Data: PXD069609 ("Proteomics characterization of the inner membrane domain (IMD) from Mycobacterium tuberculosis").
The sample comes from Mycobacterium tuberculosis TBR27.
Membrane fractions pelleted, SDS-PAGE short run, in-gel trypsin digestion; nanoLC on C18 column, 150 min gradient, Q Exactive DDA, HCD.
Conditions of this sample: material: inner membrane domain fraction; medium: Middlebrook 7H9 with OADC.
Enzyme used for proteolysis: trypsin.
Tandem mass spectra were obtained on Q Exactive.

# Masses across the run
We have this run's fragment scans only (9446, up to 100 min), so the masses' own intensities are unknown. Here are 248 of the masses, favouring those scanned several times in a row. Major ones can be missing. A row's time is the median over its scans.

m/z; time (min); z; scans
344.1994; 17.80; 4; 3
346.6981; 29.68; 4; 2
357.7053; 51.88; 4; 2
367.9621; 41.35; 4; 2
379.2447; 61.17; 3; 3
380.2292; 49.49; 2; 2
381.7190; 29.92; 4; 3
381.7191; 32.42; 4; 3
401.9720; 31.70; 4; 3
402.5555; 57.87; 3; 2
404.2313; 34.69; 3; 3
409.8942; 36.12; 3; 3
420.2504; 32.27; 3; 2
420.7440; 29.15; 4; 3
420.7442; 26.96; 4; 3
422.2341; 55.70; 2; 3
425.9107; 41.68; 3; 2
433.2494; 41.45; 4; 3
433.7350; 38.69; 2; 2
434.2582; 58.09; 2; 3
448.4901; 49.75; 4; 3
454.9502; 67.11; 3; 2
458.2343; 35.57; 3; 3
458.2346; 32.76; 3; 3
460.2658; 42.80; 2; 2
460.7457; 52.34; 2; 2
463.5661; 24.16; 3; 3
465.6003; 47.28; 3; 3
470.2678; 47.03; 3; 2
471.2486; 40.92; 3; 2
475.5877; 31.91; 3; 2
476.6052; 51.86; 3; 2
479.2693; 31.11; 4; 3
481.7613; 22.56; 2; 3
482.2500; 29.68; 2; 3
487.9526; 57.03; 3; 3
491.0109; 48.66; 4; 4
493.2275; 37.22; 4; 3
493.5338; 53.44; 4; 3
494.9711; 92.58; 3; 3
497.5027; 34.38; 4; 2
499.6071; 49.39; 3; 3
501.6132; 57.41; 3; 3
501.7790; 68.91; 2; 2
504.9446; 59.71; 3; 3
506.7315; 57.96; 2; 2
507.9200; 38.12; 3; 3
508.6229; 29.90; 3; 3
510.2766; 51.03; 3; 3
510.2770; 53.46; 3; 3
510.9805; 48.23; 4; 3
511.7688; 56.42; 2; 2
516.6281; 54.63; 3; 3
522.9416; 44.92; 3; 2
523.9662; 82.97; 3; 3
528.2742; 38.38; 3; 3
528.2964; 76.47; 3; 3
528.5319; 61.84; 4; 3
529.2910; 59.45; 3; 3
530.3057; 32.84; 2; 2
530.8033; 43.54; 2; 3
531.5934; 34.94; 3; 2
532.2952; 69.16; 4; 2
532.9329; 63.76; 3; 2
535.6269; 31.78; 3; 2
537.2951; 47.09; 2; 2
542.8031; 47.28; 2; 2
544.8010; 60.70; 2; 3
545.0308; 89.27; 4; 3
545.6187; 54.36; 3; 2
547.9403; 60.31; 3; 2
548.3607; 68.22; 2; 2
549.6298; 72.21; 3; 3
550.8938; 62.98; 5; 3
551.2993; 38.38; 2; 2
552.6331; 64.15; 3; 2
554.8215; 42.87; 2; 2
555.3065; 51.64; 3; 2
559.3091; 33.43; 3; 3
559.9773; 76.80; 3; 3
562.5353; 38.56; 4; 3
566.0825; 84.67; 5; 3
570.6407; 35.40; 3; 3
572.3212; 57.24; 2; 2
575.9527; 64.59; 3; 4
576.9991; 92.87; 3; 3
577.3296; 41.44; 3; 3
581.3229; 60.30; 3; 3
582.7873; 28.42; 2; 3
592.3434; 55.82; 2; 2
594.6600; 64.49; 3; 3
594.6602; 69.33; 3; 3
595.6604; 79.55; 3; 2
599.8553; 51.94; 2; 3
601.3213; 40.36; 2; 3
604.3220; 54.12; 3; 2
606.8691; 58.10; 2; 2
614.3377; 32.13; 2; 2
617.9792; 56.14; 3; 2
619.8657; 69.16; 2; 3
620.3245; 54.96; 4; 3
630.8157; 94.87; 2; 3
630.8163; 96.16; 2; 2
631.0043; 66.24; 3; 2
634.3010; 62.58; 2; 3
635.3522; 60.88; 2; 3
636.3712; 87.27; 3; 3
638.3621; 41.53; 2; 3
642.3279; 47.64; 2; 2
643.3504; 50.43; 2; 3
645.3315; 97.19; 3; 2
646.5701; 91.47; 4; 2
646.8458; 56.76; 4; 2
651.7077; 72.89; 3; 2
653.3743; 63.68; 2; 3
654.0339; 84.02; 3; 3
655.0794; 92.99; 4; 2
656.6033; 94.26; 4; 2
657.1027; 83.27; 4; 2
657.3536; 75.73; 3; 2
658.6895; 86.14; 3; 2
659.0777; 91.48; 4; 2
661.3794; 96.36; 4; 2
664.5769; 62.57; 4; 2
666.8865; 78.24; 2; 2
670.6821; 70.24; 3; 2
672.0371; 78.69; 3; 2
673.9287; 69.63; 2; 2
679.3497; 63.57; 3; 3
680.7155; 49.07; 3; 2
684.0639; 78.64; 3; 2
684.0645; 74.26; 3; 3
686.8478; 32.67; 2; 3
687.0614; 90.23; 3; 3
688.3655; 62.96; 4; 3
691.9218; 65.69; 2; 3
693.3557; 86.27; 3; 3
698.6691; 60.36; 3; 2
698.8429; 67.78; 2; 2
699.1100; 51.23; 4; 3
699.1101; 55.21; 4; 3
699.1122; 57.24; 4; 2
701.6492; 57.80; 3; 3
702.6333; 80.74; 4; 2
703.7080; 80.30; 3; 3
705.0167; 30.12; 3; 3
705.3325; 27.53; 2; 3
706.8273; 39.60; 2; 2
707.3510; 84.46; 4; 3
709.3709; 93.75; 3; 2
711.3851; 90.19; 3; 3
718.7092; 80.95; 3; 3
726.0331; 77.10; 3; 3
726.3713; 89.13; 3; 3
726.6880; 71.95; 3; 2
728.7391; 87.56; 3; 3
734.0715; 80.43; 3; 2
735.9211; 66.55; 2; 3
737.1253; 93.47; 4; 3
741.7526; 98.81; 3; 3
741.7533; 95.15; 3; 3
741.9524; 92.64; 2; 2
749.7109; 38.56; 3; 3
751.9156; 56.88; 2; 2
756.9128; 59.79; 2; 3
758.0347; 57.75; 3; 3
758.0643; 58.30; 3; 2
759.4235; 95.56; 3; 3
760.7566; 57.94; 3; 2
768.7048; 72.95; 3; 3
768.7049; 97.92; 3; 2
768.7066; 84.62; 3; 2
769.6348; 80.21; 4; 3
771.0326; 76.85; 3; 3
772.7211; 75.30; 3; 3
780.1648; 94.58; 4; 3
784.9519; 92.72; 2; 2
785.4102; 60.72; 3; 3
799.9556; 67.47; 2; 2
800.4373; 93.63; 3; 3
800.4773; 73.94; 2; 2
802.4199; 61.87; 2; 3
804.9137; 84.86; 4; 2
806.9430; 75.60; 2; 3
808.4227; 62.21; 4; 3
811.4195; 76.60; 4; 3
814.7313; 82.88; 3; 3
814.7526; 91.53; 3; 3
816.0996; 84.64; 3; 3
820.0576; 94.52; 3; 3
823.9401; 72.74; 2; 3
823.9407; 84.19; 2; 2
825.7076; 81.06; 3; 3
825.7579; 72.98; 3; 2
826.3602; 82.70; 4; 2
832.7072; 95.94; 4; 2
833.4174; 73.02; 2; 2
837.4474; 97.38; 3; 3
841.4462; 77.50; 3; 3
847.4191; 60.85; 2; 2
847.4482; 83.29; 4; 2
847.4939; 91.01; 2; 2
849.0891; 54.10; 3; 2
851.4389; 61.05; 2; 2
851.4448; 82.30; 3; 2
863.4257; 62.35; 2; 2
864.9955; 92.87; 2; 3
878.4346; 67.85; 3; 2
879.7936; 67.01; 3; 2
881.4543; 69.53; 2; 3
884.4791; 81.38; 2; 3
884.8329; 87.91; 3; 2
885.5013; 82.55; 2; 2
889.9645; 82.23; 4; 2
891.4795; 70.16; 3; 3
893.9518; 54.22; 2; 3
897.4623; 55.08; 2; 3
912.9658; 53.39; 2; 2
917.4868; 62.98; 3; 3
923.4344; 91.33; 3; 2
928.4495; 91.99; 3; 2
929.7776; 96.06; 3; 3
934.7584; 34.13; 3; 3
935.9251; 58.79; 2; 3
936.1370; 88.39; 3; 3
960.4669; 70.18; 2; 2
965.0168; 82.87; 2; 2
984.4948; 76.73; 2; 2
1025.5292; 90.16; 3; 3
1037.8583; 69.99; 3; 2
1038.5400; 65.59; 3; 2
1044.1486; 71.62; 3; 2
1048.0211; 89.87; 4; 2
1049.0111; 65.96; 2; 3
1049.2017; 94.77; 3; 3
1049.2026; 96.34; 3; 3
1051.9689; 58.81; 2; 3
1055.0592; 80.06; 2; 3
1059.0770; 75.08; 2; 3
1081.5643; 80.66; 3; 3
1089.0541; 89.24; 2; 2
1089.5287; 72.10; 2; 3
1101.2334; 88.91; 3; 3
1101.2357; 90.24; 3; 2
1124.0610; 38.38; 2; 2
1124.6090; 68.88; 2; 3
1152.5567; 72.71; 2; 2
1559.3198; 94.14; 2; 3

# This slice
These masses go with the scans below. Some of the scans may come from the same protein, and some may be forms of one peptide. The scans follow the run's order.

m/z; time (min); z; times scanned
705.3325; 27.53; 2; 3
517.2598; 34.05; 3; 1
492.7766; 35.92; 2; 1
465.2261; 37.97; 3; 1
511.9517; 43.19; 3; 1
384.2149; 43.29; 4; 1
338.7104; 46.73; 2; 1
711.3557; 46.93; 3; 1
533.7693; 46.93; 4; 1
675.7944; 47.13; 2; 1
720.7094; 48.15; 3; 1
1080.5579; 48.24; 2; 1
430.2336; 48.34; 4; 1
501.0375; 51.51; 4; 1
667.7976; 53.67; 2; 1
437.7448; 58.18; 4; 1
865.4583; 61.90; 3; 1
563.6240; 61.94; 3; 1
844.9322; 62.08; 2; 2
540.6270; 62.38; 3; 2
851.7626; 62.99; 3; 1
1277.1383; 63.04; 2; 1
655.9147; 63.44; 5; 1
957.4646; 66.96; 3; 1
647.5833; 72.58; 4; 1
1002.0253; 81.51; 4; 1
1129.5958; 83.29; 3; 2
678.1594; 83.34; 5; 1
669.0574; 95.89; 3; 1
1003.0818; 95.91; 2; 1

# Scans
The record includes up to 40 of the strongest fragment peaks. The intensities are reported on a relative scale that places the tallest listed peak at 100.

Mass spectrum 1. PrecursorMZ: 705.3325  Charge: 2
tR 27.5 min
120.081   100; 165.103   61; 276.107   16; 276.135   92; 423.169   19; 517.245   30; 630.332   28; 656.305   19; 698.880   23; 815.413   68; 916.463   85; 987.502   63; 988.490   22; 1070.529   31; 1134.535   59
Fragment assignments:
* 517.245 = y4+
* 630.332 = y5+ +L
* 815.413 = y7+ +GQ
* 916.463 = y8+ +T
* 987.502 = y9+ +A
* 1134.535 = y10+ +M(+15.99)
* 276.135 = b2+ +FQ
* 423.169 = b3+ +M(+15.99)
* 1070.529 = y10-CH4SO+
* 276.107 = internal-QM(+15.99)
* 120.081 = immonium F
* 988.490 = y9+ isotope
Assignment: FQM(+15.99)ATGQLNNNR
Certainty: firm, 99%
Protein: Large ribosomal subunit protein uL29 (rpmC, P9WHA7)

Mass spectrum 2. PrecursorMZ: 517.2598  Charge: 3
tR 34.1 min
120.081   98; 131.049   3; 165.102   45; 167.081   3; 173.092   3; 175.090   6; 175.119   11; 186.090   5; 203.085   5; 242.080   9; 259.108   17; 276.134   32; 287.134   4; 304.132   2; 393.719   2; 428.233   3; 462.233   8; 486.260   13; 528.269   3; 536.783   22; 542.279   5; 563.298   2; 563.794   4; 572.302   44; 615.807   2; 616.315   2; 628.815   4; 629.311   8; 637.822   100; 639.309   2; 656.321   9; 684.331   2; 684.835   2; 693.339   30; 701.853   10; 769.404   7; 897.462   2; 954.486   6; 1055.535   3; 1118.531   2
Fragment assignments:
* 175.119 = y1+ +R
* 393.719 = y6++
* 486.260 = y8++ +GQ
* 536.783 = y9++ +T
* 572.302 = y10++ +A
* 637.822 = y11++ +M
* 701.853 = y12++ +Q
* 276.134 = b2+ +FQ
* 428.233 = y3-NH3+
* 542.279 = y4-NH3+
* 656.321 = y5-NH3+
* 769.404 = y6-NH3+
* 897.462 = y7-NH3+
* 954.486 = y8-NH3+
* 1055.535 = y9-NH3+
* 528.269 = y9-NH3++
* 563.298 = y10-H2O++
* 563.794 = y10-NH3++
* 628.815 = y11-H2O++
* 629.311 = y11-NH3++
* 693.339 = y12-NH3++
* 259.108 = b2-NH3+
* 173.092 = internal-AT
* 175.090 = internal-MA-CO
* 186.090 = internal-GQ
* 203.085 = internal-MA
* 287.134 = internal-TGQ
* 304.132 = internal-MAT
* 120.081 = immonium F
Assignment: FQMATGQLNNNRR
Certainty: firm, 99%
Protein: Large ribosomal subunit protein uL29 (rpmC, P9WHA7)

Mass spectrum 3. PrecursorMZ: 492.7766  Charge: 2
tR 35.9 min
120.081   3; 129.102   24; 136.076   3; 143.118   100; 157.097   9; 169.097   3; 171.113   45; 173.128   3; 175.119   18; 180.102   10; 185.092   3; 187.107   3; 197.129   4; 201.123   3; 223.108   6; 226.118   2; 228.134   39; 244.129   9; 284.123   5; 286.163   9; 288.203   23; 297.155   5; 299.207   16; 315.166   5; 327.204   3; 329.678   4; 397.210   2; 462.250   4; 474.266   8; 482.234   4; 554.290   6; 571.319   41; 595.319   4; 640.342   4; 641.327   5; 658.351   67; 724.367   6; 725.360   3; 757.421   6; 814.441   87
Fragment assignments:
* 175.119 = y1+ +R
* 288.203 = y2+ +L
* 474.266 = y4+ +GE
* 571.319 = y5+ +P
* 286.163 = y5++
* 658.351 = y6+ +S
* 329.678 = y6++
* 757.421 = y7+ +V
* 814.441 = y8+ +G
* 171.113 = b2+ +AV
* 228.134 = b3+ +G
* 327.204 = b4+ +V
* 554.290 = y5-NH3+
* 640.342 = y6-H2O+
* 641.327 = y6-NH3+
* 143.118 = a2+
* 299.207 = a4+
* 129.102 = internal-VG-CO
* 157.097 = internal-VG
* 169.097 = internal-VS-H2O
* 185.092 = internal-SP
* 187.107 = internal-VS
* 226.118 = internal-GVS-H2O
* 244.129 = internal-GVS
* 284.123 = internal-PGE
* 397.210 = internal-PGEL
Assignment: AVGVSPGELR
Certainty: firm, 99%
Protein: Large ribosomal subunit protein uL29 (rpmC, P9WHA7)

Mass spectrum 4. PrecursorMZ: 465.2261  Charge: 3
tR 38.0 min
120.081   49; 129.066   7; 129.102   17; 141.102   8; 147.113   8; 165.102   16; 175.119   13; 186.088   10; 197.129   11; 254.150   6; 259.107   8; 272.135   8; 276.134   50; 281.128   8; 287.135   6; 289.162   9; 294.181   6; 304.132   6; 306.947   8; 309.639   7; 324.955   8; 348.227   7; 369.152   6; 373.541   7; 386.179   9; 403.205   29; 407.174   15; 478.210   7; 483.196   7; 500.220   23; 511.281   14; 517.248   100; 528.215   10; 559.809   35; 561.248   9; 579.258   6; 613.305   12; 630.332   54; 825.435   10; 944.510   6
Against scan 1, this peptide measures about 15.99 Da lighter. Recurring here: that scan's b2+, y4+ and y5+. Moved by the same mass: scan 1's b3+ to 407.174.
Fragment assignments:
* 175.119 = y1+ +R
* 289.162 = y2+ +N
* 403.205 = y3+ +N
* 517.248 = y4+ +N
* 630.332 = y5+ +L
* 276.134 = b2+ +FQ
* 407.174 = b3+ +M
* 478.210 = b4+ +A
* 579.258 = b5+ +T
* 272.135 = y2-NH3+
* 386.179 = y3-NH3+
* 500.220 = y4-NH3+
* 613.305 = y5-NH3+
* 259.107 = b2-NH3+
* 561.248 = b5-H2O+
* 186.088 = internal-GQ
* 287.135 = internal-TGQ
* 304.132 = internal-MAT
* 120.081 = immonium F
Assignment: FQMATGQLNNNR
Certainty: firm, 99%
Protein: Large ribosomal subunit protein uL29 (rpmC, P9WHA7)

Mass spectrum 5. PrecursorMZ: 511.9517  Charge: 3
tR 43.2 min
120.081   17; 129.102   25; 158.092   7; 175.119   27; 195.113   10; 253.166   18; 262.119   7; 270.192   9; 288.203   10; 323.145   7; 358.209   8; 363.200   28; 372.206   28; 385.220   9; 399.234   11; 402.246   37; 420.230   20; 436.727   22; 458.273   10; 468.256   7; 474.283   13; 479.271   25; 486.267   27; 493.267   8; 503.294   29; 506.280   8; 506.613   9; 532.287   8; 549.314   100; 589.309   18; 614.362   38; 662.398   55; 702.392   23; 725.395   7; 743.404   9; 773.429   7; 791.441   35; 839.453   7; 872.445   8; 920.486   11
Fragment assignments:
* 175.119 = y1+ +R
* 288.203 = y2+ +L
* 402.246 = y3+ +N
* 549.314 = y4+ +F
* 662.398 = y5+ +L
* 791.441 = y6+ +E
* 920.486 = y7+ +E
* 270.192 = b2+ +LR
* 399.234 = b3+ +E
* 486.267 = b4+ +S
* 614.362 = b5+ +K
* 743.404 = b6+ +E
* 372.206 = b6++
* 872.445 = b7+ +E
* 436.727 = b7++
* 493.267 = b8++ +L
* 158.092 = y1-NH3+
* 385.220 = y3-NH3+
* 532.287 = y4-NH3+
* 773.429 = y6-H2O+
* 253.166 = b2-NH3+
* 468.256 = b4-H2O+
* 725.395 = b6-H2O+
* 363.200 = b6-H2O++
* 458.273 = a4+
* 506.280 = p-NH3+++
* 262.119 = internal-FN
* 120.081 = immonium F
* 506.613 = p-NH3+++ isotope
Assignment: LRESKEELFNLR
Certainty: firm, 99%
Protein: Large ribosomal subunit protein uL29 (rpmC, P9WHA7)

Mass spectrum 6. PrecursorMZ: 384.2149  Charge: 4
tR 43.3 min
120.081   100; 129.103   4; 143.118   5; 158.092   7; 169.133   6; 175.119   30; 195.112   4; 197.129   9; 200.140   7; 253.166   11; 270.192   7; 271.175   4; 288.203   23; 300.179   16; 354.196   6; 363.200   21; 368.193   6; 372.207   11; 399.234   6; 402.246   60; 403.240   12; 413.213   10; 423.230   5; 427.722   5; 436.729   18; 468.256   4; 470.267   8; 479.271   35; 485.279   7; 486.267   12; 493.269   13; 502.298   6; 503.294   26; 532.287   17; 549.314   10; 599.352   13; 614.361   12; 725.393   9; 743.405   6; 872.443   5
Same neutral mass as scan 5, in a different charge state and at about the same time. Shared peaks include that scan's b6++, b7+, b7++, b8++, y1+, y2+, y3+ and y4+.
Fragment assignments:
* 175.119 = y1+ +R
* 288.203 = y2+ +L
* 402.246 = y3+ +N
* 549.314 = y4+ +F
* 270.192 = b2+ +LR
* 399.234 = b3+ +E
* 486.267 = b4+ +S
* 614.361 = b5+ +K
* 743.405 = b6+ +E
* 372.207 = b6++
* 872.443 = b7+ +E
* 436.729 = b7++
* 493.269 = b8++ +L
* 158.092 = y1-NH3+
* 271.175 = y2-NH3+
* 532.287 = y4-NH3+
* 253.166 = b2-NH3+
* 468.256 = b4-H2O+
* 725.393 = b6-H2O+
* 363.200 = b6-H2O++
* 427.722 = b7-H2O++
* 120.081 = immonium F
Assignment: LRESKEELFNLR
Certainty: firm, 99%
Protein: Large ribosomal subunit protein uL29 (rpmC, P9WHA7)

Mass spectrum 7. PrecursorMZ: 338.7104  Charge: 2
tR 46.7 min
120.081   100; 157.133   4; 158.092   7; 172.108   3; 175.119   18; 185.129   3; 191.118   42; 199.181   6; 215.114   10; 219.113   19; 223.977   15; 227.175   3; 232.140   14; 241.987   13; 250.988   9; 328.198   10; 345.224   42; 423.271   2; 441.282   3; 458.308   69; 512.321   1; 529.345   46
Fragment assignments: none made
Assignment: none found

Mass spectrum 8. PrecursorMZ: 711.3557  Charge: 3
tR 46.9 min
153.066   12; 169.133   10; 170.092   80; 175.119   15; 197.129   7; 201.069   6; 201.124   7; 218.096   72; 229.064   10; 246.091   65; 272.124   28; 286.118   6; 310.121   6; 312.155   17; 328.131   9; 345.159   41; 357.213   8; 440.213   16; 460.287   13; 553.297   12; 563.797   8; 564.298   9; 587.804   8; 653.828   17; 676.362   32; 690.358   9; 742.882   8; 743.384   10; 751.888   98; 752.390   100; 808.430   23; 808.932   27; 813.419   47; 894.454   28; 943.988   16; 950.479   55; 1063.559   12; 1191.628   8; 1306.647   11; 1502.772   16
Fragment assignments:
* 175.119 = y1+ +R
* 460.287 = y4+ +TLA
* 676.362 = y6+ +SE
* 813.419 = y7+ +H
* 950.479 = y8+ +H
* 1063.559 = y9+ +I
* 1191.628 = y10+ +Q
* 1306.647 = y11+ +D
* 653.828 = y11++
* 1502.772 = y13+ +PV
* 751.888 = y13++
* 808.430 = y14++ +I
* 894.454 = y16++ +GD
* 246.091 = b2+ +NM
* 345.159 = b3+ +V
* 587.804 = y10-NH3++
* 742.882 = y13-H2O++
* 229.064 = b2-NH3+
* 328.131 = b3-NH3+
* 218.096 = a2+
* 169.133 = internal-PV-CO
* 197.129 = internal-PV
* 272.124 = internal-VGD
* 312.155 = internal-PVD
* 440.213 = internal-PVDQ
* 553.297 = internal-PVDQI
* 690.358 = internal-PVDQIH
* 743.384 = y13-H2O++ isotope
* 752.390 = y13++ isotope
* 808.932 = y14++ isotope
Assignment: NMVGDIPVDQIHHSETLAR
Certainty: firm, 99%
Protein: Probable oxidoreductase EphD (ephD, P9WGS3)

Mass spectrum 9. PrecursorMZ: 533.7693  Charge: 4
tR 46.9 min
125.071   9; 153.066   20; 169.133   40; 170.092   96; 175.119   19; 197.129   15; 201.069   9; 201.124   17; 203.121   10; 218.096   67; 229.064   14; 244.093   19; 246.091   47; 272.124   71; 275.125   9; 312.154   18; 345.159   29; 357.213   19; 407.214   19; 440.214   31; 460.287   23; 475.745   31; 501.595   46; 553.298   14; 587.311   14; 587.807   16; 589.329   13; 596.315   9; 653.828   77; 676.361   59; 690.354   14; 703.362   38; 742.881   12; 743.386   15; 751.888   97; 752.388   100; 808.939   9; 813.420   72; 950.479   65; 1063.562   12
Same neutral mass as scan 8, at another charge and at about the same time. Recurring here: scan 8's y1+, y4+, y6+, y7+, y8+, y9+, y11++ and y13++.
Fragment assignments:
* 175.119 = y1+ +R
* 460.287 = y4+ +TLA
* 589.329 = y5+ +E
* 676.361 = y6+ +S
* 813.420 = y7+ +H
* 407.214 = y7++
* 950.479 = y8+ +H
* 475.745 = y8++
* 1063.562 = y9+ +I
* 596.315 = y10++ +Q
* 653.828 = y11++ +D
* 703.362 = y12++ +V
* 751.888 = y13++ +P
* 501.595 = y13+++
* 246.091 = b2+ +NM
* 345.159 = b3+ +V
* 587.311 = y10-H2O++
* 587.807 = y10-NH3++
* 742.881 = y13-H2O++
* 229.064 = b2-NH3+
* 218.096 = a2+
* 169.133 = internal-PV-CO
* 197.129 = internal-PV
* 244.093 = internal-DQ
* 272.124 = internal-VGD
* 275.125 = internal-HH
* 312.154 = internal-PVD
* 440.214 = internal-PVDQ
* 553.298 = internal-PVDQI
* 690.354 = internal-PVDQIH
* 743.386 = y13-H2O++ isotope
* 752.388 = y13++ isotope
Assignment: NMVGDIPVDQIHHSETLAR
Certainty: firm, 99%
Protein: Probable oxidoreductase EphD (ephD, P9WGS3)

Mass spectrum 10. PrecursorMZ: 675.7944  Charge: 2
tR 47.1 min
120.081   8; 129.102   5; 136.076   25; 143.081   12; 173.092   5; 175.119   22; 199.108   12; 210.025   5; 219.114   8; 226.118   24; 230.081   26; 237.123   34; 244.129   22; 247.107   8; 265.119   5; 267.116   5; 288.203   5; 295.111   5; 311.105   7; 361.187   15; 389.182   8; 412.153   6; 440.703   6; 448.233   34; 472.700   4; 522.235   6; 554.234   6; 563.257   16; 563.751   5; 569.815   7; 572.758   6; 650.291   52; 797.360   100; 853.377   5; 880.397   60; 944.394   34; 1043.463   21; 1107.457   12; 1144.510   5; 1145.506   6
Fragment assignments:
* 175.119 = y1+ +R
* 288.203 = y2+ +L
* 448.233 = y3+ +C(+57.02)
* 563.257 = y4+ +D
* 650.291 = y5+ +S
* 797.360 = y6+ +F
* 944.394 = y7+ +M(+15.99)
* 472.700 = y7++
* 1107.457 = y8+ +Y
* 143.081 = b2+ +AA
* 244.129 = b3+ +T
* 880.397 = y7-CH4SO+
* 440.703 = y7-CH4SO++
* 1043.463 = y8-CH4SO+
* 1144.510 = y9-CH4SO+
* 226.118 = b3-H2O+
* 389.182 = b4-H2O+
* 173.092 = internal-AT
* 237.123 = internal-TY-CO
* 247.107 = internal-TY-H2O
* 265.119 = internal-TY
* 267.116 = internal-M(+15.99)F-CO
* 295.111 = internal-M(+15.99)F
* 311.105 = internal-YM(+15.99)
* 412.153 = internal-TYM(+15.99)
* 120.081 = immonium F
* 136.076 = immonium Y
* 1145.506 = y9-CH4SO+ isotope
Assignment: AATYM(+15.99)FSDC(+57.02)LR
Certainty: firm, 99%
Protein: Probable oxidoreductase EphD (ephD, P9WGS3)

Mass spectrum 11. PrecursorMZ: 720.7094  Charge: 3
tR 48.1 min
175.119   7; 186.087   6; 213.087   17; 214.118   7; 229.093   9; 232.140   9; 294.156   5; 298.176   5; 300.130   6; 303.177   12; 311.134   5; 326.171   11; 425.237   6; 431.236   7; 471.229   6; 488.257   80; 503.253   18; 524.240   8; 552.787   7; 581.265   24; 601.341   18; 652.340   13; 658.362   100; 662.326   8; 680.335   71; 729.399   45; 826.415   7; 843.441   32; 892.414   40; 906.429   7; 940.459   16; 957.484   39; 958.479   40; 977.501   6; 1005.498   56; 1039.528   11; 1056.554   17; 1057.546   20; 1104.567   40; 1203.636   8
Fragment assignments:
* 175.119 = y1+ +R
* 232.140 = y2+ +G
* 303.177 = y3+ +A
* 431.236 = y4+ +Q
* 488.257 = y5+ +G
* 601.341 = y6+ +I
* 658.362 = y7+ +G
* 729.399 = y8+ +A
* 843.441 = y9+ +N
* 957.484 = y10+ +N
* 1056.554 = y11+ +V
* 524.240 = b5+
* 581.265 = b6+ +G
* 680.335 = b7+ +V
* 892.414 = b9+ +PD
* 1005.498 = b10+ +I
* 503.253 = b10++
* 1104.567 = b11+ +V
* 552.787 = b11++
* 1203.636 = b12+ +V
* 471.229 = y5-NH3+
* 826.415 = y9-NH3+
* 940.459 = y10-NH3+
* 1039.528 = y11-NH3+
* 662.326 = b7-H2O+
* 652.340 = a7+
* 977.501 = a10+
* 186.087 = internal-NA
* 213.087 = internal-PD
* 214.118 = internal-VN
* 229.093 = internal-NN
* 294.156 = internal-HGV
* 300.130 = internal-NNA
* 326.171 = internal-PDI
* 425.237 = internal-VPDI
* 958.479 = y10+ isotope
* 1057.546 = y11+ isotope
Assignment: VSAEHGVPDIVVNNAGIGQAGR
Certainty: firm, 99%
Protein: Probable oxidoreductase EphD (ephD, P9WGS3)

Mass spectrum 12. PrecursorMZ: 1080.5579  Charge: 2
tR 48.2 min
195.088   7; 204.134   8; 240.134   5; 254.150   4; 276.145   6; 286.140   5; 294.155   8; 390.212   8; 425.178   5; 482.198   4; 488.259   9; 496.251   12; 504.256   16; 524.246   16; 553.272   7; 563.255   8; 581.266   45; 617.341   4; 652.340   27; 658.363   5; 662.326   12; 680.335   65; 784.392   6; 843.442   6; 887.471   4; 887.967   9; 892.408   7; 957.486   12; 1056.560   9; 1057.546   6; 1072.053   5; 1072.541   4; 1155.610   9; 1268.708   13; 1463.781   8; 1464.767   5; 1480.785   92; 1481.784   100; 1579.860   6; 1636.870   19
The same neutral mass as scan 11, in a different charge state and at about the same time. Shared peaks include scan 11's b6+, b7+, b9+, y5+, y7+, y9+, y10+ and y11+.
Fragment assignments:
* 488.259 = y5+
* 658.363 = y7+ +GI
* 843.442 = y9+ +NA
* 957.486 = y10+ +N
* 1056.560 = y11+ +V
* 1155.610 = y12+ +V
* 1268.708 = y13+ +I
* 1480.785 = y15+ +PD
* 1579.860 = y16+ +V
* 1636.870 = y17+ +G
* 887.471 = y18++ +H
* 524.246 = b5+
* 581.266 = b6+ +G
* 680.335 = b7+ +V
* 892.408 = b9+ +PD
* 240.134 = b3-H2O+
* 563.255 = b6-H2O+
* 662.326 = b7-H2O+
* 496.251 = a5+
* 553.272 = a6+
* 652.340 = a7+
* 1072.053 = p-NH3++
* 195.088 = internal-HG
* 254.150 = internal-GVP
* 294.155 = internal-HGV
* 425.178 = internal-SAEH
* 887.967 = y18++ isotope
* 1057.546 = y11+ isotope
* 1072.541 = p-NH3++ isotope
* 1481.784 = y15+ isotope
Assignment: VSAEHGVPDIVVNNAGIGQAGR
Certainty: firm, 99%
Protein: Probable oxidoreductase EphD (ephD, P9WGS3)

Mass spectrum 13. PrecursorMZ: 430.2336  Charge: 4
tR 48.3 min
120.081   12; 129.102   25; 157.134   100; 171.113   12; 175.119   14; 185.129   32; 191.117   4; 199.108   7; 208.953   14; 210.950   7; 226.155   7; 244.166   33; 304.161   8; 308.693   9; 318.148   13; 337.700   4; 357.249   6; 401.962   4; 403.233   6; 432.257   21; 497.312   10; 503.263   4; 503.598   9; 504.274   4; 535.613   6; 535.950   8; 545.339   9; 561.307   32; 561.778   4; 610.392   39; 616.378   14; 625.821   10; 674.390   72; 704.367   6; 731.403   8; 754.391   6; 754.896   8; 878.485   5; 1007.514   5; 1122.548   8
Fragment assignments:
* 175.119 = y1+ +R
* 304.161 = y2+ +E
* 432.257 = y3+ +K
* 545.339 = y4+ +L
* 616.378 = y5+ +A
* 308.693 = y5++
* 731.403 = y6+ +D
* 1007.514 = y8+ +EF
* 1122.548 = y9+ +D
* 561.778 = y9++
* 625.821 = y10++ +K
* 754.391 = y13++ +TGV
* 503.263 = y13+++
* 535.613 = y14+++ +P
* 401.962 = y14++++
* 120.081 = immonium F
* 535.950 = y14+++ isotope
* 754.896 = y13++ isotope
Assignment: LPTGVKDEFDALKER
Certainty: firm, 99%
Protein: Phosphoenolpyruvate carboxykinase [GTP] (pckG, P9WIH3)

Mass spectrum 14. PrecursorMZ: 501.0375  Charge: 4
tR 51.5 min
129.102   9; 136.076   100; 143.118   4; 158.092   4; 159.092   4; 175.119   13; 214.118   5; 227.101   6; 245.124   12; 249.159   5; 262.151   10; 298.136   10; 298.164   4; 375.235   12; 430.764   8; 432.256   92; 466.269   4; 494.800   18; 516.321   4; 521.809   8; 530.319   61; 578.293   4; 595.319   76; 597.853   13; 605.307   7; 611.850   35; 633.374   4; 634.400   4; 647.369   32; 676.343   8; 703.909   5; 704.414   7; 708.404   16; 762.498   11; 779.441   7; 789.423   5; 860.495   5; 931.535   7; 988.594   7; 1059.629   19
Fragment assignments:
* 175.119 = y1+ +R
* 262.151 = y2+ +S
* 375.235 = y3+ +I
* 432.256 = y4+ +G
* 595.319 = y5+ +Y
* 298.164 = y5++
* 708.404 = y6+ +L
* 779.441 = y7+ +A
* 762.498 = b7+
* 988.594 = b9+ +PE
* 494.800 = b9++
* 1059.629 = b10+ +A
* 530.319 = b10++
* 611.850 = b11++ +Y
* 647.369 = b12++ +A
* 703.909 = b13++ +L
* 158.092 = y1-NH3+
* 245.124 = y2-NH3+
* 578.293 = y5-NH3+
* 521.809 = b10-NH3++
* 227.101 = internal-PE
* 298.136 = internal-APE
* 634.400 = internal-PIRPVA
* 136.076 = immonium Y
* 704.414 = b13++ isotope
Assignment: KPIRPVAPEAYALYGISR
Certainty: firm, 99%
Protein: Probable oxidoreductase EphD (ephD, P9WGS3)

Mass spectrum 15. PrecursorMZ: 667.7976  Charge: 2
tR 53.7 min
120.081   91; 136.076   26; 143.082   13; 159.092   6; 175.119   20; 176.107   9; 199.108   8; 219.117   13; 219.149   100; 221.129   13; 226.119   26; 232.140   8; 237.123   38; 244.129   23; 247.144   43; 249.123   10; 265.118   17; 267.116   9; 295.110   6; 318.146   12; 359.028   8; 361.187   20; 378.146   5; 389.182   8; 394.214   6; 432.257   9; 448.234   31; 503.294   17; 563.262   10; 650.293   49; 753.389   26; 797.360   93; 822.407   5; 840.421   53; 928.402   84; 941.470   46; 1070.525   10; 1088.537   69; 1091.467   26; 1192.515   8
Compared with scan 10, the neutral mass is about 15.99 Da lighter. The peaks in common include scan 10's b2+, b3+, y1+, y3+, y4+, y5+ and y6+. Moved by the same mass: that scan's y7+ to 928.402, y8+ to 1091.467.
Fragment assignments:
* 175.119 = y1+ +R
* 448.234 = y3+ +C(+57.02)L
* 563.262 = y4+ +D
* 650.293 = y5+ +S
* 797.360 = y6+ +F
* 928.402 = y7+ +M
* 1091.467 = y8+ +Y
* 1192.515 = y9+ +T
* 143.082 = b2+ +AA
* 244.129 = b3+ +T
* 226.119 = b3-H2O+
* 389.182 = b4-H2O+
* 237.123 = internal-TY-CO
* 265.118 = internal-TY
* 267.116 = internal-YM-CO
* 295.110 = internal-YM
* 120.081 = immonium F
* 136.076 = immonium Y
Assignment: AATYMFSDC(+57.02)LR
Certainty: firm, 99%
Protein: Probable oxidoreductase EphD (ephD, P9WGS3)

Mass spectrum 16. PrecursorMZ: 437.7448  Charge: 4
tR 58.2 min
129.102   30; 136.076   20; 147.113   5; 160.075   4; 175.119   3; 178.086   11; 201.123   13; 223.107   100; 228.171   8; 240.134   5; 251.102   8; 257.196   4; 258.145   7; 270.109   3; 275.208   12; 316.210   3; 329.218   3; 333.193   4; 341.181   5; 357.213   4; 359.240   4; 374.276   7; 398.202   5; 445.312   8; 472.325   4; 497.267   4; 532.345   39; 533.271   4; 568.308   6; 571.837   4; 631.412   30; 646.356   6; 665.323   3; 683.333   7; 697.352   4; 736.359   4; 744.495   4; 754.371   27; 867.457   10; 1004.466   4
Fragment assignments:
* 147.113 = y1+ +K
* 275.208 = y2+ +K
* 374.276 = y3+ +V
* 445.312 = y4+ +A
* 532.345 = y5+ +S
* 631.412 = y6+ +V
* 316.210 = y6++
* 744.495 = y7+ +I
* 251.102 = b2+ +SY
* 1004.466 = b10+
* 129.102 = y1-H2O+
* 257.196 = y2-H2O+
* 223.107 = a2+
* 228.171 = internal-KV
* 240.134 = internal-VSA-H2O
* 258.145 = internal-VSA
* 270.109 = internal-GPD
* 341.181 = internal-PDK
* 357.213 = internal-VSAV
* 398.202 = internal-GPDK
* 136.076 = immonium Y
Assignment: SYGPDKVADAIVSAVKK
Certainty: firm, 99%
Protein: Probable oxidoreductase EphD (ephD, P9WGS3)

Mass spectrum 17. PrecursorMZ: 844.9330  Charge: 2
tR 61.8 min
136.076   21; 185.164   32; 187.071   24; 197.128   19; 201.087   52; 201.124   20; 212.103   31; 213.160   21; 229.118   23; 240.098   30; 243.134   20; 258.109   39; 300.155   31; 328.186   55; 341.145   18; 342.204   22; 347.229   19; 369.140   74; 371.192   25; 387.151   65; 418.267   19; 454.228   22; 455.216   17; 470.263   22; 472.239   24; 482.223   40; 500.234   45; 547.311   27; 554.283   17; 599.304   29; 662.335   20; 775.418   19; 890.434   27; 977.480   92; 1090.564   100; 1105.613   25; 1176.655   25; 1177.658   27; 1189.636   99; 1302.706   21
Fragment assignments:
* 347.229 = y3+ +TVK
* 418.267 = y4+ +A
* 547.311 = y5+ +E
* 662.335 = y6+ +D
* 775.418 = y7+ +I
* 977.480 = y9+ +SD
* 1090.564 = y10+ +I
* 1189.636 = y11+ +V
* 1302.706 = y12+ +I
* 187.071 = b2+ +EG
* 258.109 = b3+ +A
* 387.151 = b4+ +E
* 500.234 = b5+ +I
* 599.304 = b6+ +V
* 240.098 = b3-H2O+
* 369.140 = b4-H2O+
* 482.223 = b5-H2O+
* 472.239 = a5+
* 185.164 = internal-IV-CO
* 201.087 = internal-AE
* 201.124 = internal-IS
* 213.160 = internal-IV
* 229.118 = internal-DI
* 243.134 = internal-EI
* 342.204 = internal-EIV
* 371.192 = internal-GAEI
Assignment: EGAEIVISDIDEATVK
Certainty: firm, 99%
Protein: Probable oxidoreductase EphD (ephD, P9WGS3)

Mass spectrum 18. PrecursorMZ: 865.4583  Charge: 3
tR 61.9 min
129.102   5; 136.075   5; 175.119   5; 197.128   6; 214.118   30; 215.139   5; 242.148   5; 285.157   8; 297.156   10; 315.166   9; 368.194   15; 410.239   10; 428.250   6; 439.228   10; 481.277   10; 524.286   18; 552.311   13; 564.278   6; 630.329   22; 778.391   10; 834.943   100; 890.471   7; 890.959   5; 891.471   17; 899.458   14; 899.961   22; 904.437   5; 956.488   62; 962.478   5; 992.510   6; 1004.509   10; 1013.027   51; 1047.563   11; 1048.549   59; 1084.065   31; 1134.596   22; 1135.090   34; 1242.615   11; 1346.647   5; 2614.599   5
Fragment assignments:
* 175.119 = y1+ +R
* 891.471 = y9+
* 1047.563 = y10+ +R
* 524.286 = y10++
* 630.329 = y12++ +PD
* 834.943 = y17++
* 899.458 = y18++ +E
* 956.488 = y19++ +N
* 1013.027 = y20++ +L
* 1048.549 = y21++ +A
* 1084.065 = y22++ +A
* 1134.596 = y23++ +T
* 214.118 = b3+ +GGV
* 428.250 = b5+ +LT
* 1242.615 = y12-NH3+
* 890.959 = y18-NH3++
* 1004.509 = y20-NH3++
* 410.239 = b5-H2O+
* 481.277 = b6-H2O+
* 552.311 = b7-H2O+
* 197.128 = internal-LT-H2O
* 215.139 = internal-LT
* 297.156 = internal-PGAA
* 899.961 = y18++ isotope
* 1135.090 = y23++ isotope
Assignment: GGVLTAALNEPGAALPDRPATSFVGGR
Certainty: good, 90%
Protein: Acyl-CoA dehydrogenase FadE28 (fadE28, P71857)

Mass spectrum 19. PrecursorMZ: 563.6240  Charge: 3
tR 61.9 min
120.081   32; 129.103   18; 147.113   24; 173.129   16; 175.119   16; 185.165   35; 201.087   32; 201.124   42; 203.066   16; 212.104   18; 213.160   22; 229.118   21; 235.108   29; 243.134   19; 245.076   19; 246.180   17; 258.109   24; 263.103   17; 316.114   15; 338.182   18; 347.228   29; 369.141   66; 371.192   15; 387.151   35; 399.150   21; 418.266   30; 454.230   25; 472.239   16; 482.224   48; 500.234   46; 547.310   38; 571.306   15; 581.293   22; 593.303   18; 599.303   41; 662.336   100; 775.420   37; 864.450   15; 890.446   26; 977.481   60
Same neutral mass as scan 17, at another charge and at about the same time. The peaks in common include scan 17's b5+, b6+, y3+, y4+, y5+, y6+, y7+ and y9+.
Fragment assignments:
* 147.113 = y1+ +K
* 246.180 = y2+ +V
* 347.228 = y3+ +T
* 418.266 = y4+ +A
* 547.310 = y5+ +E
* 662.336 = y6+ +D
* 775.420 = y7+ +I
* 890.446 = y8+ +D
* 977.481 = y9+ +S
* 258.109 = b3+ +EGA
* 387.151 = b4+ +E
* 500.234 = b5+ +I
* 599.303 = b6+ +V
* 129.103 = y1-H2O+
* 201.124 = y4-NH3++
* 369.141 = b4-H2O+
* 482.224 = b5-H2O+
* 581.293 = b6-H2O+
* 472.239 = a5+
* 571.306 = a6+
* 185.165 = internal-IV-CO
* 201.087 = internal-AE
* 203.066 = internal-SD
* 213.160 = internal-IV
* 229.118 = internal-DI
* 243.134 = internal-EI
* 245.076 = internal-DE
* 316.114 = internal-DEA
* 371.192 = internal-GAEI
Assignment: EGAEIVISDIDEATVK
Certainty: firm, 99%
Protein: Probable oxidoreductase EphD (ephD, P9WGS3)

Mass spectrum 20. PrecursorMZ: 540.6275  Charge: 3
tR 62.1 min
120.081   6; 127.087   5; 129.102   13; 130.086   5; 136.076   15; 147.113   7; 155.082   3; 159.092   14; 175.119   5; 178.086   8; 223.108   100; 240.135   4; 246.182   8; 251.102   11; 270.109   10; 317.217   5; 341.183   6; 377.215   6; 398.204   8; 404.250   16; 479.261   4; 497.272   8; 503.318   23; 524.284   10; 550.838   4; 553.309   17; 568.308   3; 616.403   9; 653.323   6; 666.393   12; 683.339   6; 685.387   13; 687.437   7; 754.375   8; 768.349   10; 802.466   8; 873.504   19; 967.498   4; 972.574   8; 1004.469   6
Relative to scan 16, this peptide measures about 128.09 Da lighter. Recurring here: scan 16's b2+, b10+ and y1+. Shifted by that mass: scan 16's y3+ to 246.182 (y2+ here), y4+ to 317.217 (y3+ here), y5+ to 404.250 (y4+ here), y6+ to 503.318 (y5+ here), y7+ to 616.403 (y6+ here).
Fragment assignments:
* 147.113 = y1+ +K
* 246.182 = y2+ +V
* 317.217 = y3+ +A
* 404.250 = y4+ +S
* 503.318 = y5+ +V
* 616.403 = y6+ +I
* 687.437 = y7+ +A
* 802.466 = y8+ +D
* 873.504 = y9+ +A
* 972.574 = y10+ +V
* 550.838 = y11++ +K
* 685.387 = y14++ +GPD
* 251.102 = b2+ +SY
* 1004.469 = b10+
* 129.102 = y1-H2O+
* 130.086 = y1-NH3+
* 223.108 = a2+
* 127.087 = internal-GP-CO
* 155.082 = internal-GP
* 270.109 = internal-GPD
* 341.183 = internal-PDK
* 398.204 = internal-GPDK
* 136.076 = immonium Y
Assignment: SYGPDKVADAIVSAVK
Certainty: firm, 99%
Protein: Probable oxidoreductase EphD (ephD, P9WGS3)

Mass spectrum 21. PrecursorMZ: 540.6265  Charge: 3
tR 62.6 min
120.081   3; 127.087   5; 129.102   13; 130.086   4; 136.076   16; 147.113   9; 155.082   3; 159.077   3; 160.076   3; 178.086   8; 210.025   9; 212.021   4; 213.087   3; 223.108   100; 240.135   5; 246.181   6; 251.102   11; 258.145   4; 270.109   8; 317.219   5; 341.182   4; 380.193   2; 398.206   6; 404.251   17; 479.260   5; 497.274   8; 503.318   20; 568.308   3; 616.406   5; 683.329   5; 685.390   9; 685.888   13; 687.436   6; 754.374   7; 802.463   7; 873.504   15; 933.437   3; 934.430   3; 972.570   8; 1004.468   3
Same precursor as scan 20. Shared peaks include scan 20's y4+, y5+, y6+, y7+, y8+, y9+, y10+ and y14++.
Fragment assignments:
* 147.113 = y1+ +K
* 246.181 = y2+ +V
* 317.219 = y3+ +A
* 404.251 = y4+ +S
* 503.318 = y5+ +V
* 616.406 = y6+ +I
* 687.436 = y7+ +A
* 802.463 = y8+ +D
* 873.504 = y9+ +A
* 972.570 = y10+ +V
* 685.390 = y14++
* 251.102 = b2+ +SY
* 933.437 = b9+
* 1004.468 = b10+ +A
* 129.102 = y1-H2O+
* 130.086 = y1-NH3+
* 223.108 = a2+
* 127.087 = internal-GP-CO
* 155.082 = internal-GP
* 159.077 = internal-SA
* 213.087 = internal-PD
* 240.135 = internal-VSA-H2O
* 258.145 = internal-VSA
* 270.109 = internal-GPD
* 341.182 = internal-PDK
* 398.206 = internal-GPDK
* 136.076 = immonium Y
* 685.888 = y14++ isotope
* 934.430 = b9+ isotope
Assignment: SYGPDKVADAIVSAVK
Certainty: firm, 99%
Protein: Probable oxidoreductase EphD (ephD, P9WGS3)

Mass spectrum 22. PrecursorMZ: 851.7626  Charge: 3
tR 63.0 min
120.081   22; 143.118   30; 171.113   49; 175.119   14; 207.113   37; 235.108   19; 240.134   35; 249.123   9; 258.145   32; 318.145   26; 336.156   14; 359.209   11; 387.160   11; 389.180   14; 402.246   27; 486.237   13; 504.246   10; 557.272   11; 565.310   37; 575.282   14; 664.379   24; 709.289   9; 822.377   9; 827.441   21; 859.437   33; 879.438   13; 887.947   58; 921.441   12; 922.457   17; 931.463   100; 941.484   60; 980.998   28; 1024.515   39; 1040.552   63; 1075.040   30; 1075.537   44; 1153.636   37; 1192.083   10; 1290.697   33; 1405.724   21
Fragment assignments:
* 175.119 = y1+ +R
* 402.246 = y4+ +GGL
* 565.310 = y5+ +Y
* 664.379 = y6+ +V
* 827.441 = y7+ +Y
* 941.484 = y8+ +N
* 1040.552 = y9+ +V
* 1153.636 = y10+ +L
* 1290.697 = y11+ +H
* 1405.724 = y12+ +D
* 859.437 = y15++ +PSQ
* 887.947 = y16++ +G
* 931.463 = y17++ +S
* 980.998 = y18++ +V
* 1024.515 = y19++ +S
* 1075.040 = y20++ +T
* 1192.083 = y22++ +SF
* 171.113 = b2+ +VA
* 258.145 = b3+ +S
* 879.438 = y16-NH3++
* 922.457 = y17-H2O++
* 240.134 = b3-H2O+
* 575.282 = b6-H2O+
* 143.118 = a2+
* 207.113 = internal-SF-CO
* 235.108 = internal-SF
* 249.123 = internal-FT
* 318.145 = internal-SFT-H2O
* 336.156 = internal-SFT
* 120.081 = immonium F
* 1075.537 = y20++ isotope
Assignment: VASFTSVSGPSQDHLVNYVYGGLR
Certainty: firm, 99%
Protein: Probable oxidoreductase EphD (ephD, P9WGS3)

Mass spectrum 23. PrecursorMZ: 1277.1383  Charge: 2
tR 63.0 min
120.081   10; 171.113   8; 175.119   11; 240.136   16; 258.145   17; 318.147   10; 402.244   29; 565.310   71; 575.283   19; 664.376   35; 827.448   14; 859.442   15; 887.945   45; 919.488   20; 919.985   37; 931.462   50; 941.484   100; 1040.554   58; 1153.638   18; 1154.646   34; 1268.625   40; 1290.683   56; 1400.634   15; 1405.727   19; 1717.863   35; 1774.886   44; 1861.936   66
The same neutral mass as scan 22, in a different charge state and at about the same time. The peaks in common include scan 22's y8+, y9+, y10+, y11+, y12+, y15++, y16++ and y17++.
Fragment assignments:
* 175.119 = y1+ +R
* 402.244 = y4+ +GGL
* 565.310 = y5+ +Y
* 664.376 = y6+ +V
* 827.448 = y7+ +Y
* 941.484 = y8+ +N
* 1040.554 = y9+ +V
* 1153.638 = y10+ +L
* 1290.683 = y11+ +H
* 1405.727 = y12+ +D
* 1717.863 = y15+ +PSQ
* 859.442 = y15++
* 1774.886 = y16+ +G
* 887.945 = y16++
* 1861.936 = y17+ +S
* 931.462 = y17++
* 171.113 = b2+ +VA
* 258.145 = b3+ +S
* 1400.634 = b14+
* 240.136 = b3-H2O+
* 575.283 = b6-H2O+
* 1268.625 = p-NH3++
* 120.081 = immonium F
Assignment: VASFTSVSGPSQDHLVNYVYGGLR
Certainty: firm, 99%
Protein: Probable oxidoreductase EphD (ephD, P9WGS3)

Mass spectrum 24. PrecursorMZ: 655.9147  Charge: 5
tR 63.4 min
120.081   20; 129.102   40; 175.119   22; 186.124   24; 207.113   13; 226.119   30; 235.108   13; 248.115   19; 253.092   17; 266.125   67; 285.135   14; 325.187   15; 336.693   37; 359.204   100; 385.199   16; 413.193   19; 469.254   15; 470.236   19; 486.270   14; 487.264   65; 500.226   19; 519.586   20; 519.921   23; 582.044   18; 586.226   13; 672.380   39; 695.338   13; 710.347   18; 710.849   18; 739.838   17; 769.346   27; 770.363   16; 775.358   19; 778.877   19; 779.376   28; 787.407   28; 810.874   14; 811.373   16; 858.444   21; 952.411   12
Fragment assignments:
* 175.119 = y1+ +R
* 359.204 = y3+ +PS
* 487.264 = y4+ +Q
* 672.380 = y6+ +GK
* 336.693 = y6++
* 787.407 = y7+ +D
* 858.444 = y8+ +A
* 486.270 = y9++ +L
* 710.347 = y13++
* 778.877 = y14++ +H
* 519.586 = y14+++
* 266.125 = b3+ +AGH
* 413.193 = b4+ +F
* 500.226 = b5+ +S
* 952.411 = b9+
* 739.838 = b14++
* 775.358 = b15++ +A
* 810.874 = b16++ +A
* 469.254 = y4-H2O+
* 470.236 = y4-NH3+
* 385.199 = y7-H2O++
* 248.115 = b3-H2O+
* 186.124 = internal-GK
* 207.113 = internal-FS-CO
* 226.119 = internal-PQ
* 235.108 = internal-FS
* 253.092 = internal-HD
* 285.135 = internal-HF
* 325.187 = internal-PQV
* 120.081 = immonium F
* 519.921 = y14+++ isotope
* 710.849 = y13++ isotope
* 779.376 = y14++ isotope
* 811.373 = b16++ isotope
Assignment: AGHFSPMSHPQVMAAAVHDFADLADGKQPSR
Certainty: firm, 99%
Protein: Probable oxidoreductase EphD (ephD, P9WGS3)

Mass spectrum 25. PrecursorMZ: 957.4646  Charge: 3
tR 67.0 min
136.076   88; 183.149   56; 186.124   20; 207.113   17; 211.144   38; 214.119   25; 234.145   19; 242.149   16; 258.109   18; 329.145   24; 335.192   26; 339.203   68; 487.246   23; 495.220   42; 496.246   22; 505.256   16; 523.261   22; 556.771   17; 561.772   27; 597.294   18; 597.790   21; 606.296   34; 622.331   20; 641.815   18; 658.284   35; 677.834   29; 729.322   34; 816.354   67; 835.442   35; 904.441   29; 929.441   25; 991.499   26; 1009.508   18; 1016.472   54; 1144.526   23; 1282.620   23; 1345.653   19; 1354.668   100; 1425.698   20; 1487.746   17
Fragment assignments:
* 234.145 = y2+ +SK
* 335.192 = y3+ +T
* 495.220 = y4+ +C(+57.02)
* 658.284 = y5+ +Y
* 729.322 = y6+ +A
* 816.354 = y7+ +S
* 929.441 = y8+ +L
* 1016.472 = y9+ +S
* 1144.526 = y10+ +Q
* 1354.668 = y12+ +PL
* 677.834 = y12++
* 1425.698 = y13+ +A
* 523.261 = b6+
* 622.331 = b7+ +V
* 835.442 = b9+ +NV
* 1009.508 = b11+ +SS
* 505.256 = b11++
* 606.296 = b13++ +MA
* 1282.620 = b14+ +A
* 641.815 = b14++
* 991.499 = b11-H2O+
* 496.246 = b11-H2O++
* 561.772 = b12-H2O++
* 597.294 = b13-H2O++
* 597.790 = b13-NH3++
* 183.149 = internal-PL-CO
* 186.124 = internal-VN-CO
* 211.144 = internal-PL
* 214.119 = internal-VN
* 242.149 = internal-LQ
* 339.203 = internal-PLQ
* 136.076 = immonium Y
Assignment: GTGGHIVNVSSMAAYAPLQSLSAYC(+57.02)TSK
Certainty: firm, 99%
Protein: Probable oxidoreductase EphD (ephD, P9WGS3)
Further peaks fit a co-eluting peptide: ADAAVAAGADVVGSDDLIER, charge 2, m/z 957.97; its peaks: b3+ 258.109, b4+ 329.145, y8+ 904.441, y13+ 1345.653, y15+ 1487.746

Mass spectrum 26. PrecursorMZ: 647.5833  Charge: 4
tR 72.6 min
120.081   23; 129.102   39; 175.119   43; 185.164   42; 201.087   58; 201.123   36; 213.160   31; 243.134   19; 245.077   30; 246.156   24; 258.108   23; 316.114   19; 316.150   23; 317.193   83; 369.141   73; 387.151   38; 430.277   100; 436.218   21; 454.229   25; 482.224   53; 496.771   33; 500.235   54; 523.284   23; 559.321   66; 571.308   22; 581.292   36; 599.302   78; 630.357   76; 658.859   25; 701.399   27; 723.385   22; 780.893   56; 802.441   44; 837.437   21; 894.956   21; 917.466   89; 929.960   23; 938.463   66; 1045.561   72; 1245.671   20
Relative to scan 17, this peptide measures about 898.45 Da heavier. Recurring here: that scan's b3+, b4+, b5+ and b6+. Moved by the same mass: that scan's y3+ to 1245.671 (y12+ here).
Fragment assignments:
* 175.119 = y1+ +R
* 246.156 = y2+ +A
* 317.193 = y3+ +A
* 430.277 = y4+ +I
* 559.321 = y5+ +E
* 630.357 = y6+ +A
* 701.399 = y7+ +A
* 802.441 = y8+ +T
* 917.466 = y9+ +D
* 1045.561 = y10+ +K
* 523.284 = y10++
* 1245.671 = y12+ +TV
* 658.859 = y13++ +A
* 723.385 = y14++ +E
* 780.893 = y15++ +D
* 837.437 = y16++ +I
* 894.956 = y17++ +D
* 938.463 = y18++ +S
* 258.108 = b3+ +EGA
* 387.151 = b4+ +E
* 500.235 = b5+ +I
* 599.302 = b6+ +V
* 929.960 = y18-NH3++
* 369.141 = b4-H2O+
* 482.224 = b5-H2O+
* 581.292 = b6-H2O+
* 571.308 = a6+
* 185.164 = internal-IV-CO
* 201.087 = internal-AE
* 201.123 = internal-IS
* 213.160 = internal-IV
* 243.134 = internal-EI
* 245.077 = internal-DE
* 316.114 = internal-DEA
* 316.150 = internal-ISD
Assignment: EGAEIVISDIDEATVKDTAAEIAAR
Certainty: firm, 99%
Protein: Probable oxidoreductase EphD (ephD, P9WGS3)

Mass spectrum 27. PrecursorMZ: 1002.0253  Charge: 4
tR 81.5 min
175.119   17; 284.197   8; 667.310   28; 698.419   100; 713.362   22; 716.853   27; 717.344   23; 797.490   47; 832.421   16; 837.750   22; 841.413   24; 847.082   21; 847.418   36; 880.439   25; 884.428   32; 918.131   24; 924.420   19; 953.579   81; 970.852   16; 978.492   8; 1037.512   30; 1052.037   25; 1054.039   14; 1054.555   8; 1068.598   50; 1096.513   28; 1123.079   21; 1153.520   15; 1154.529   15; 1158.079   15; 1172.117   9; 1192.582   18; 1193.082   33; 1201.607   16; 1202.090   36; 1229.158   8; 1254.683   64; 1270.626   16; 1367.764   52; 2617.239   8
Fragment assignments:
* 175.119 = y1+ +R
* 698.419 = y6+
* 797.490 = y7+ +V
* 953.579 = y9+ +GV
* 1068.598 = y10+ +D
* 1254.683 = y11+ +W
* 1367.764 = y12+ +L
* 1054.039 = y19++
* 1172.117 = y21++ +VH
* 284.197 = b3+ +IAV
* 713.362 = b6+ +YHE
* 884.428 = b8+ +GN
* 1096.513 = b10+ +PD
* 1153.520 = b11+ +G
* 978.492 = b19++
* 1052.037 = b20++ +F
* 1158.079 = b22++ +PD
* 1201.607 = b23++ +S
* 847.082 = b24+++ +H
* 667.310 = b13-H2O++
* 716.853 = b14-H2O++
* 717.344 = b14-NH3++
* 1192.582 = b23-H2O++
* 1193.082 = b23-NH3++
* 847.418 = b24+++ isotope
* 1054.555 = y19++ isotope
* 1154.529 = b11+ isotope
* 1202.090 = b23++ isotope
Assignment: IAVYHEGNPDGPTVVLVHGFPDSHVLWDGVVPLLAER
Certainty: firm, 99%
Protein: Probable oxidoreductase EphD (ephD, P9WGS3)

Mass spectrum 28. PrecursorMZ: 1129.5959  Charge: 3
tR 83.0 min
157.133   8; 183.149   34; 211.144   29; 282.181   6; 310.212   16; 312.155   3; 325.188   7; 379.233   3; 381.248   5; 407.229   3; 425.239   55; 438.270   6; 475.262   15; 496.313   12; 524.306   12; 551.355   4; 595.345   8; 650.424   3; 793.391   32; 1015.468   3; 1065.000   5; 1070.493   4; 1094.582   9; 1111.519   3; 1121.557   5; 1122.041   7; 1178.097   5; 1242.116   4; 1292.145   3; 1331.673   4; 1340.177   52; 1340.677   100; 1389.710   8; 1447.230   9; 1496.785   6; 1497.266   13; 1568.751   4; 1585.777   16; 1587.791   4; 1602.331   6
Fragment assignments:
* 475.262 = y4+
* 1070.493 = y9+
* 1585.777 = y13+
* 793.391 = y13++
* 1015.468 = y17++
* 1065.000 = y18++ +V
* 1121.557 = y19++ +I
* 1178.097 = y20++ +L
* 1242.116 = y21++ +Q
* 1340.177 = y23++ +PV
* 1389.710 = y24++ +V
* 1447.230 = y25++ +D
* 282.181 = b3+ +AIP
* 1568.751 = y13-NH3+
* 1331.673 = y23-NH3++
* 157.133 = a2+
* 310.212 = internal-PIV
* 312.155 = internal-DVP
* 325.188 = internal-PVQ
* 425.239 = internal-PIVD
* 438.270 = internal-PVQL
* 524.306 = internal-PIVDV
* 551.355 = internal-PVQLI
* 650.424 = internal-PVQLIV
* 1122.041 = y19++ isotope
* 1340.677 = y23++ isotope
Assignment: AIPIVDVPVQLIVNSQDPYVRPYGYDQTAR
Certainty: good, 90%
Protein: Probable oxidoreductase EphD (ephD, P9WGS3)

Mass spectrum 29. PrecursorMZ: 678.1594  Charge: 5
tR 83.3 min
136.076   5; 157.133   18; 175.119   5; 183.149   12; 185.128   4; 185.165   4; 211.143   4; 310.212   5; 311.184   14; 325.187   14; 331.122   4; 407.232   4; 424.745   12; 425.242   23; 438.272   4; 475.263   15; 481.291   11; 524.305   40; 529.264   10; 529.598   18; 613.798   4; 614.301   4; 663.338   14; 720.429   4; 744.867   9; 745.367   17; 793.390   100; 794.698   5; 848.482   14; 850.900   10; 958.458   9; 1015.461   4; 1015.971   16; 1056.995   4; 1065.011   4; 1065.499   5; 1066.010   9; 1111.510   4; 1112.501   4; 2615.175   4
The same neutral mass as scan 28, in a different charge state and at about the same time. Recurring here: scan 28's y4+, y13++, y17++ and y18++.
Fragment assignments:
* 175.119 = y1+ +R
* 475.263 = y4+ +QTA
* 613.798 = y10++
* 663.338 = y11++ +V
* 744.867 = y12++ +Y
* 793.390 = y13++ +P
* 529.264 = y13+++
* 850.900 = y14++ +D
* 958.458 = y16++ +SQ
* 1015.461 = y17++ +N
* 1065.011 = y18++ +V
* 185.128 = b2+ +AI
* 157.133 = a2+
* 183.149 = internal-IP-CO
* 211.143 = internal-IP
* 310.212 = internal-PIV
* 325.187 = internal-PVQ
* 331.122 = internal-SQD
* 425.242 = internal-PIVD
* 438.272 = internal-PVQL
* 524.305 = internal-PIVDV
* 136.076 = immonium Y
* 529.598 = y13+++ isotope
* 614.301 = y10++ isotope
* 1065.499 = y18++ isotope
* 1066.010 = y18++ 2nd isotope
Assignment: AIPIVDVPVQLIVNSQDPYVRPYGYDQTAR
Certainty: good, 90%
Protein: Probable oxidoreductase EphD (ephD, P9WGS3)

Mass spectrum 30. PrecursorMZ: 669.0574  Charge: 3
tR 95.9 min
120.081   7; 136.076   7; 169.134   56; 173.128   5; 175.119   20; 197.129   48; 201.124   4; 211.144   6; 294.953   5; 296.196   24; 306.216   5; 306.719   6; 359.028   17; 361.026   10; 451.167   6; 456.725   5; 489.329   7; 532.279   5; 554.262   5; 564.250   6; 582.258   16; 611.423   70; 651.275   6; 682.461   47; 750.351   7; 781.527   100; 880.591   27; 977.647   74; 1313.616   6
Fragment assignments:
* 175.119 = y1+ +R
* 611.423 = y5+
* 306.216 = y5++
* 682.461 = y6+ +A
* 781.527 = y7+ +V
* 880.591 = y8+ +V
* 977.647 = y9+ +P
* 489.329 = y9++
* 201.124 = b2+ +LS
* 582.258 = b5+ +YM(+15.99)A
* 564.250 = b5-H2O+
* 173.128 = a2+
* 554.262 = a5+
* 169.134 = internal-VP-CO
* 197.129 = internal-VP
* 211.144 = internal-PL
* 296.196 = internal-VPV
* 120.081 = immonium F
* 136.076 = immonium Y
Assignment: LSYM(+15.99)ALFSVPVVAPLLLR
Certainty: good, 90%
Protein: Probable oxidoreductase EphD (ephD, P9WGS3)

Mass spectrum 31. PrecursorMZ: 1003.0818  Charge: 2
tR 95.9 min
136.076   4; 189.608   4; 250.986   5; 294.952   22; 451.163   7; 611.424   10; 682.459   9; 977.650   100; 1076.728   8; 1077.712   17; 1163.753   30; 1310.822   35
The same neutral mass as scan 30, in a different charge state and at about the same time. The peaks in common include scan 30's y5+, y6+ and y9+.
Fragment assignments:
* 611.424 = y5+
* 682.459 = y6+ +A
* 977.650 = y9+ +PVV
* 1076.728 = y10+ +V
* 1163.753 = y11+ +S
* 1310.822 = y12+ +F
* 136.076 = immonium Y
Assignment: LSYM(+15.99)ALFSVPVVAPLLLR
Certainty: good, 90%
Protein: Probable oxidoreductase EphD (ephD, P9WGS3)

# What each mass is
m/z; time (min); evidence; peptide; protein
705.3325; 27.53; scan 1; FQM(+15.99)ATGQLNNNR; rpmC
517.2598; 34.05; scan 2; FQMATGQLNNNRR; rpmC
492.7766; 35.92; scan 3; AVGVSPGELR; rpmC
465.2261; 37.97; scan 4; FQMATGQLNNNR; rpmC
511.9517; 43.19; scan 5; LRESKEELFNLR; rpmC
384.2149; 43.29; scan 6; LRESKEELFNLR; rpmC
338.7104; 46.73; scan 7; unassigned; -
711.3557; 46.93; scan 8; NMVGDIPVDQIHHSETLAR; ephD
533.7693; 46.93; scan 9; NMVGDIPVDQIHHSETLAR; ephD
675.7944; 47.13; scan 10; AATYM(+15.99)FSDC(+57.02)LR; ephD
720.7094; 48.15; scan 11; VSAEHGVPDIVVNNAGIGQAGR; ephD
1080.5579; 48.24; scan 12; VSAEHGVPDIVVNNAGIGQAGR; ephD
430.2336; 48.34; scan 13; LPTGVKDEFDALKER; pckG
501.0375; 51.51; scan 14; KPIRPVAPEAYALYGISR; ephD
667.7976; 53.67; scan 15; AATYMFSDC(+57.02)LR; ephD
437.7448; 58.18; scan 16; SYGPDKVADAIVSAVKK; ephD
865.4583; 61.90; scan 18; GGVLTAALNEPGAALPDRPATSFVGGR; fadE28
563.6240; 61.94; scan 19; EGAEIVISDIDEATVK; ephD
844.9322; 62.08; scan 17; EGAEIVISDIDEATVK; ephD
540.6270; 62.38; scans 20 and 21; SYGPDKVADAIVSAVK; ephD
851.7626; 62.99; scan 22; VASFTSVSGPSQDHLVNYVYGGLR; ephD
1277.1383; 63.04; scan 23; VASFTSVSGPSQDHLVNYVYGGLR; ephD
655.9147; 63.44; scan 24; AGHFSPMSHPQVMAAAVHDFADLADGKQPSR; ephD
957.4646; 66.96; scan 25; GTGGHIVNVSSMAAYAPLQSLSAYC(+57.02)TSK; ephD
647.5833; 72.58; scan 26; EGAEIVISDIDEATVKDTAAEIAAR; ephD
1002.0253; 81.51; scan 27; IAVYHEGNPDGPTVVLVHGFPDSHVLWDGVVPLLAER; ephD
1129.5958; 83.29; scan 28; AIPIVDVPVQLIVNSQDPYVRPYGYDQTAR; ephD
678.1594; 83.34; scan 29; AIPIVDVPVQLIVNSQDPYVRPYGYDQTAR; ephD
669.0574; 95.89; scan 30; LSYM(+15.99)ALFSVPVVAPLLLR; ephD
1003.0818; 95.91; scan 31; LSYM(+15.99)ALFSVPVVAPLLLR; ephD

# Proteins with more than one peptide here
- Scans 1, 2, 3, 4, 5 and 6: 4 peptides of Large ribosomal subunit protein uL29 (rpmC, P9WHA7). These scans cover residues 2-11 and 22-46 of its 77 residues.
- Scans 8, 9, 10, 11, 12, 14, 15, 16, 17, 19, 20, 21, 22, 23, 24, 25, 26, 27, 28, 29, 30 and 31: 14 peptides of Probable oxidoreductase EphD (ephD, P9WGS3). These scans cover residues 19-55, 125-148, 166-183, 194-212, 237-266, 278-308, 347-371, 395-416, 451-489, 542-558 and 560-577 of its 592 residues.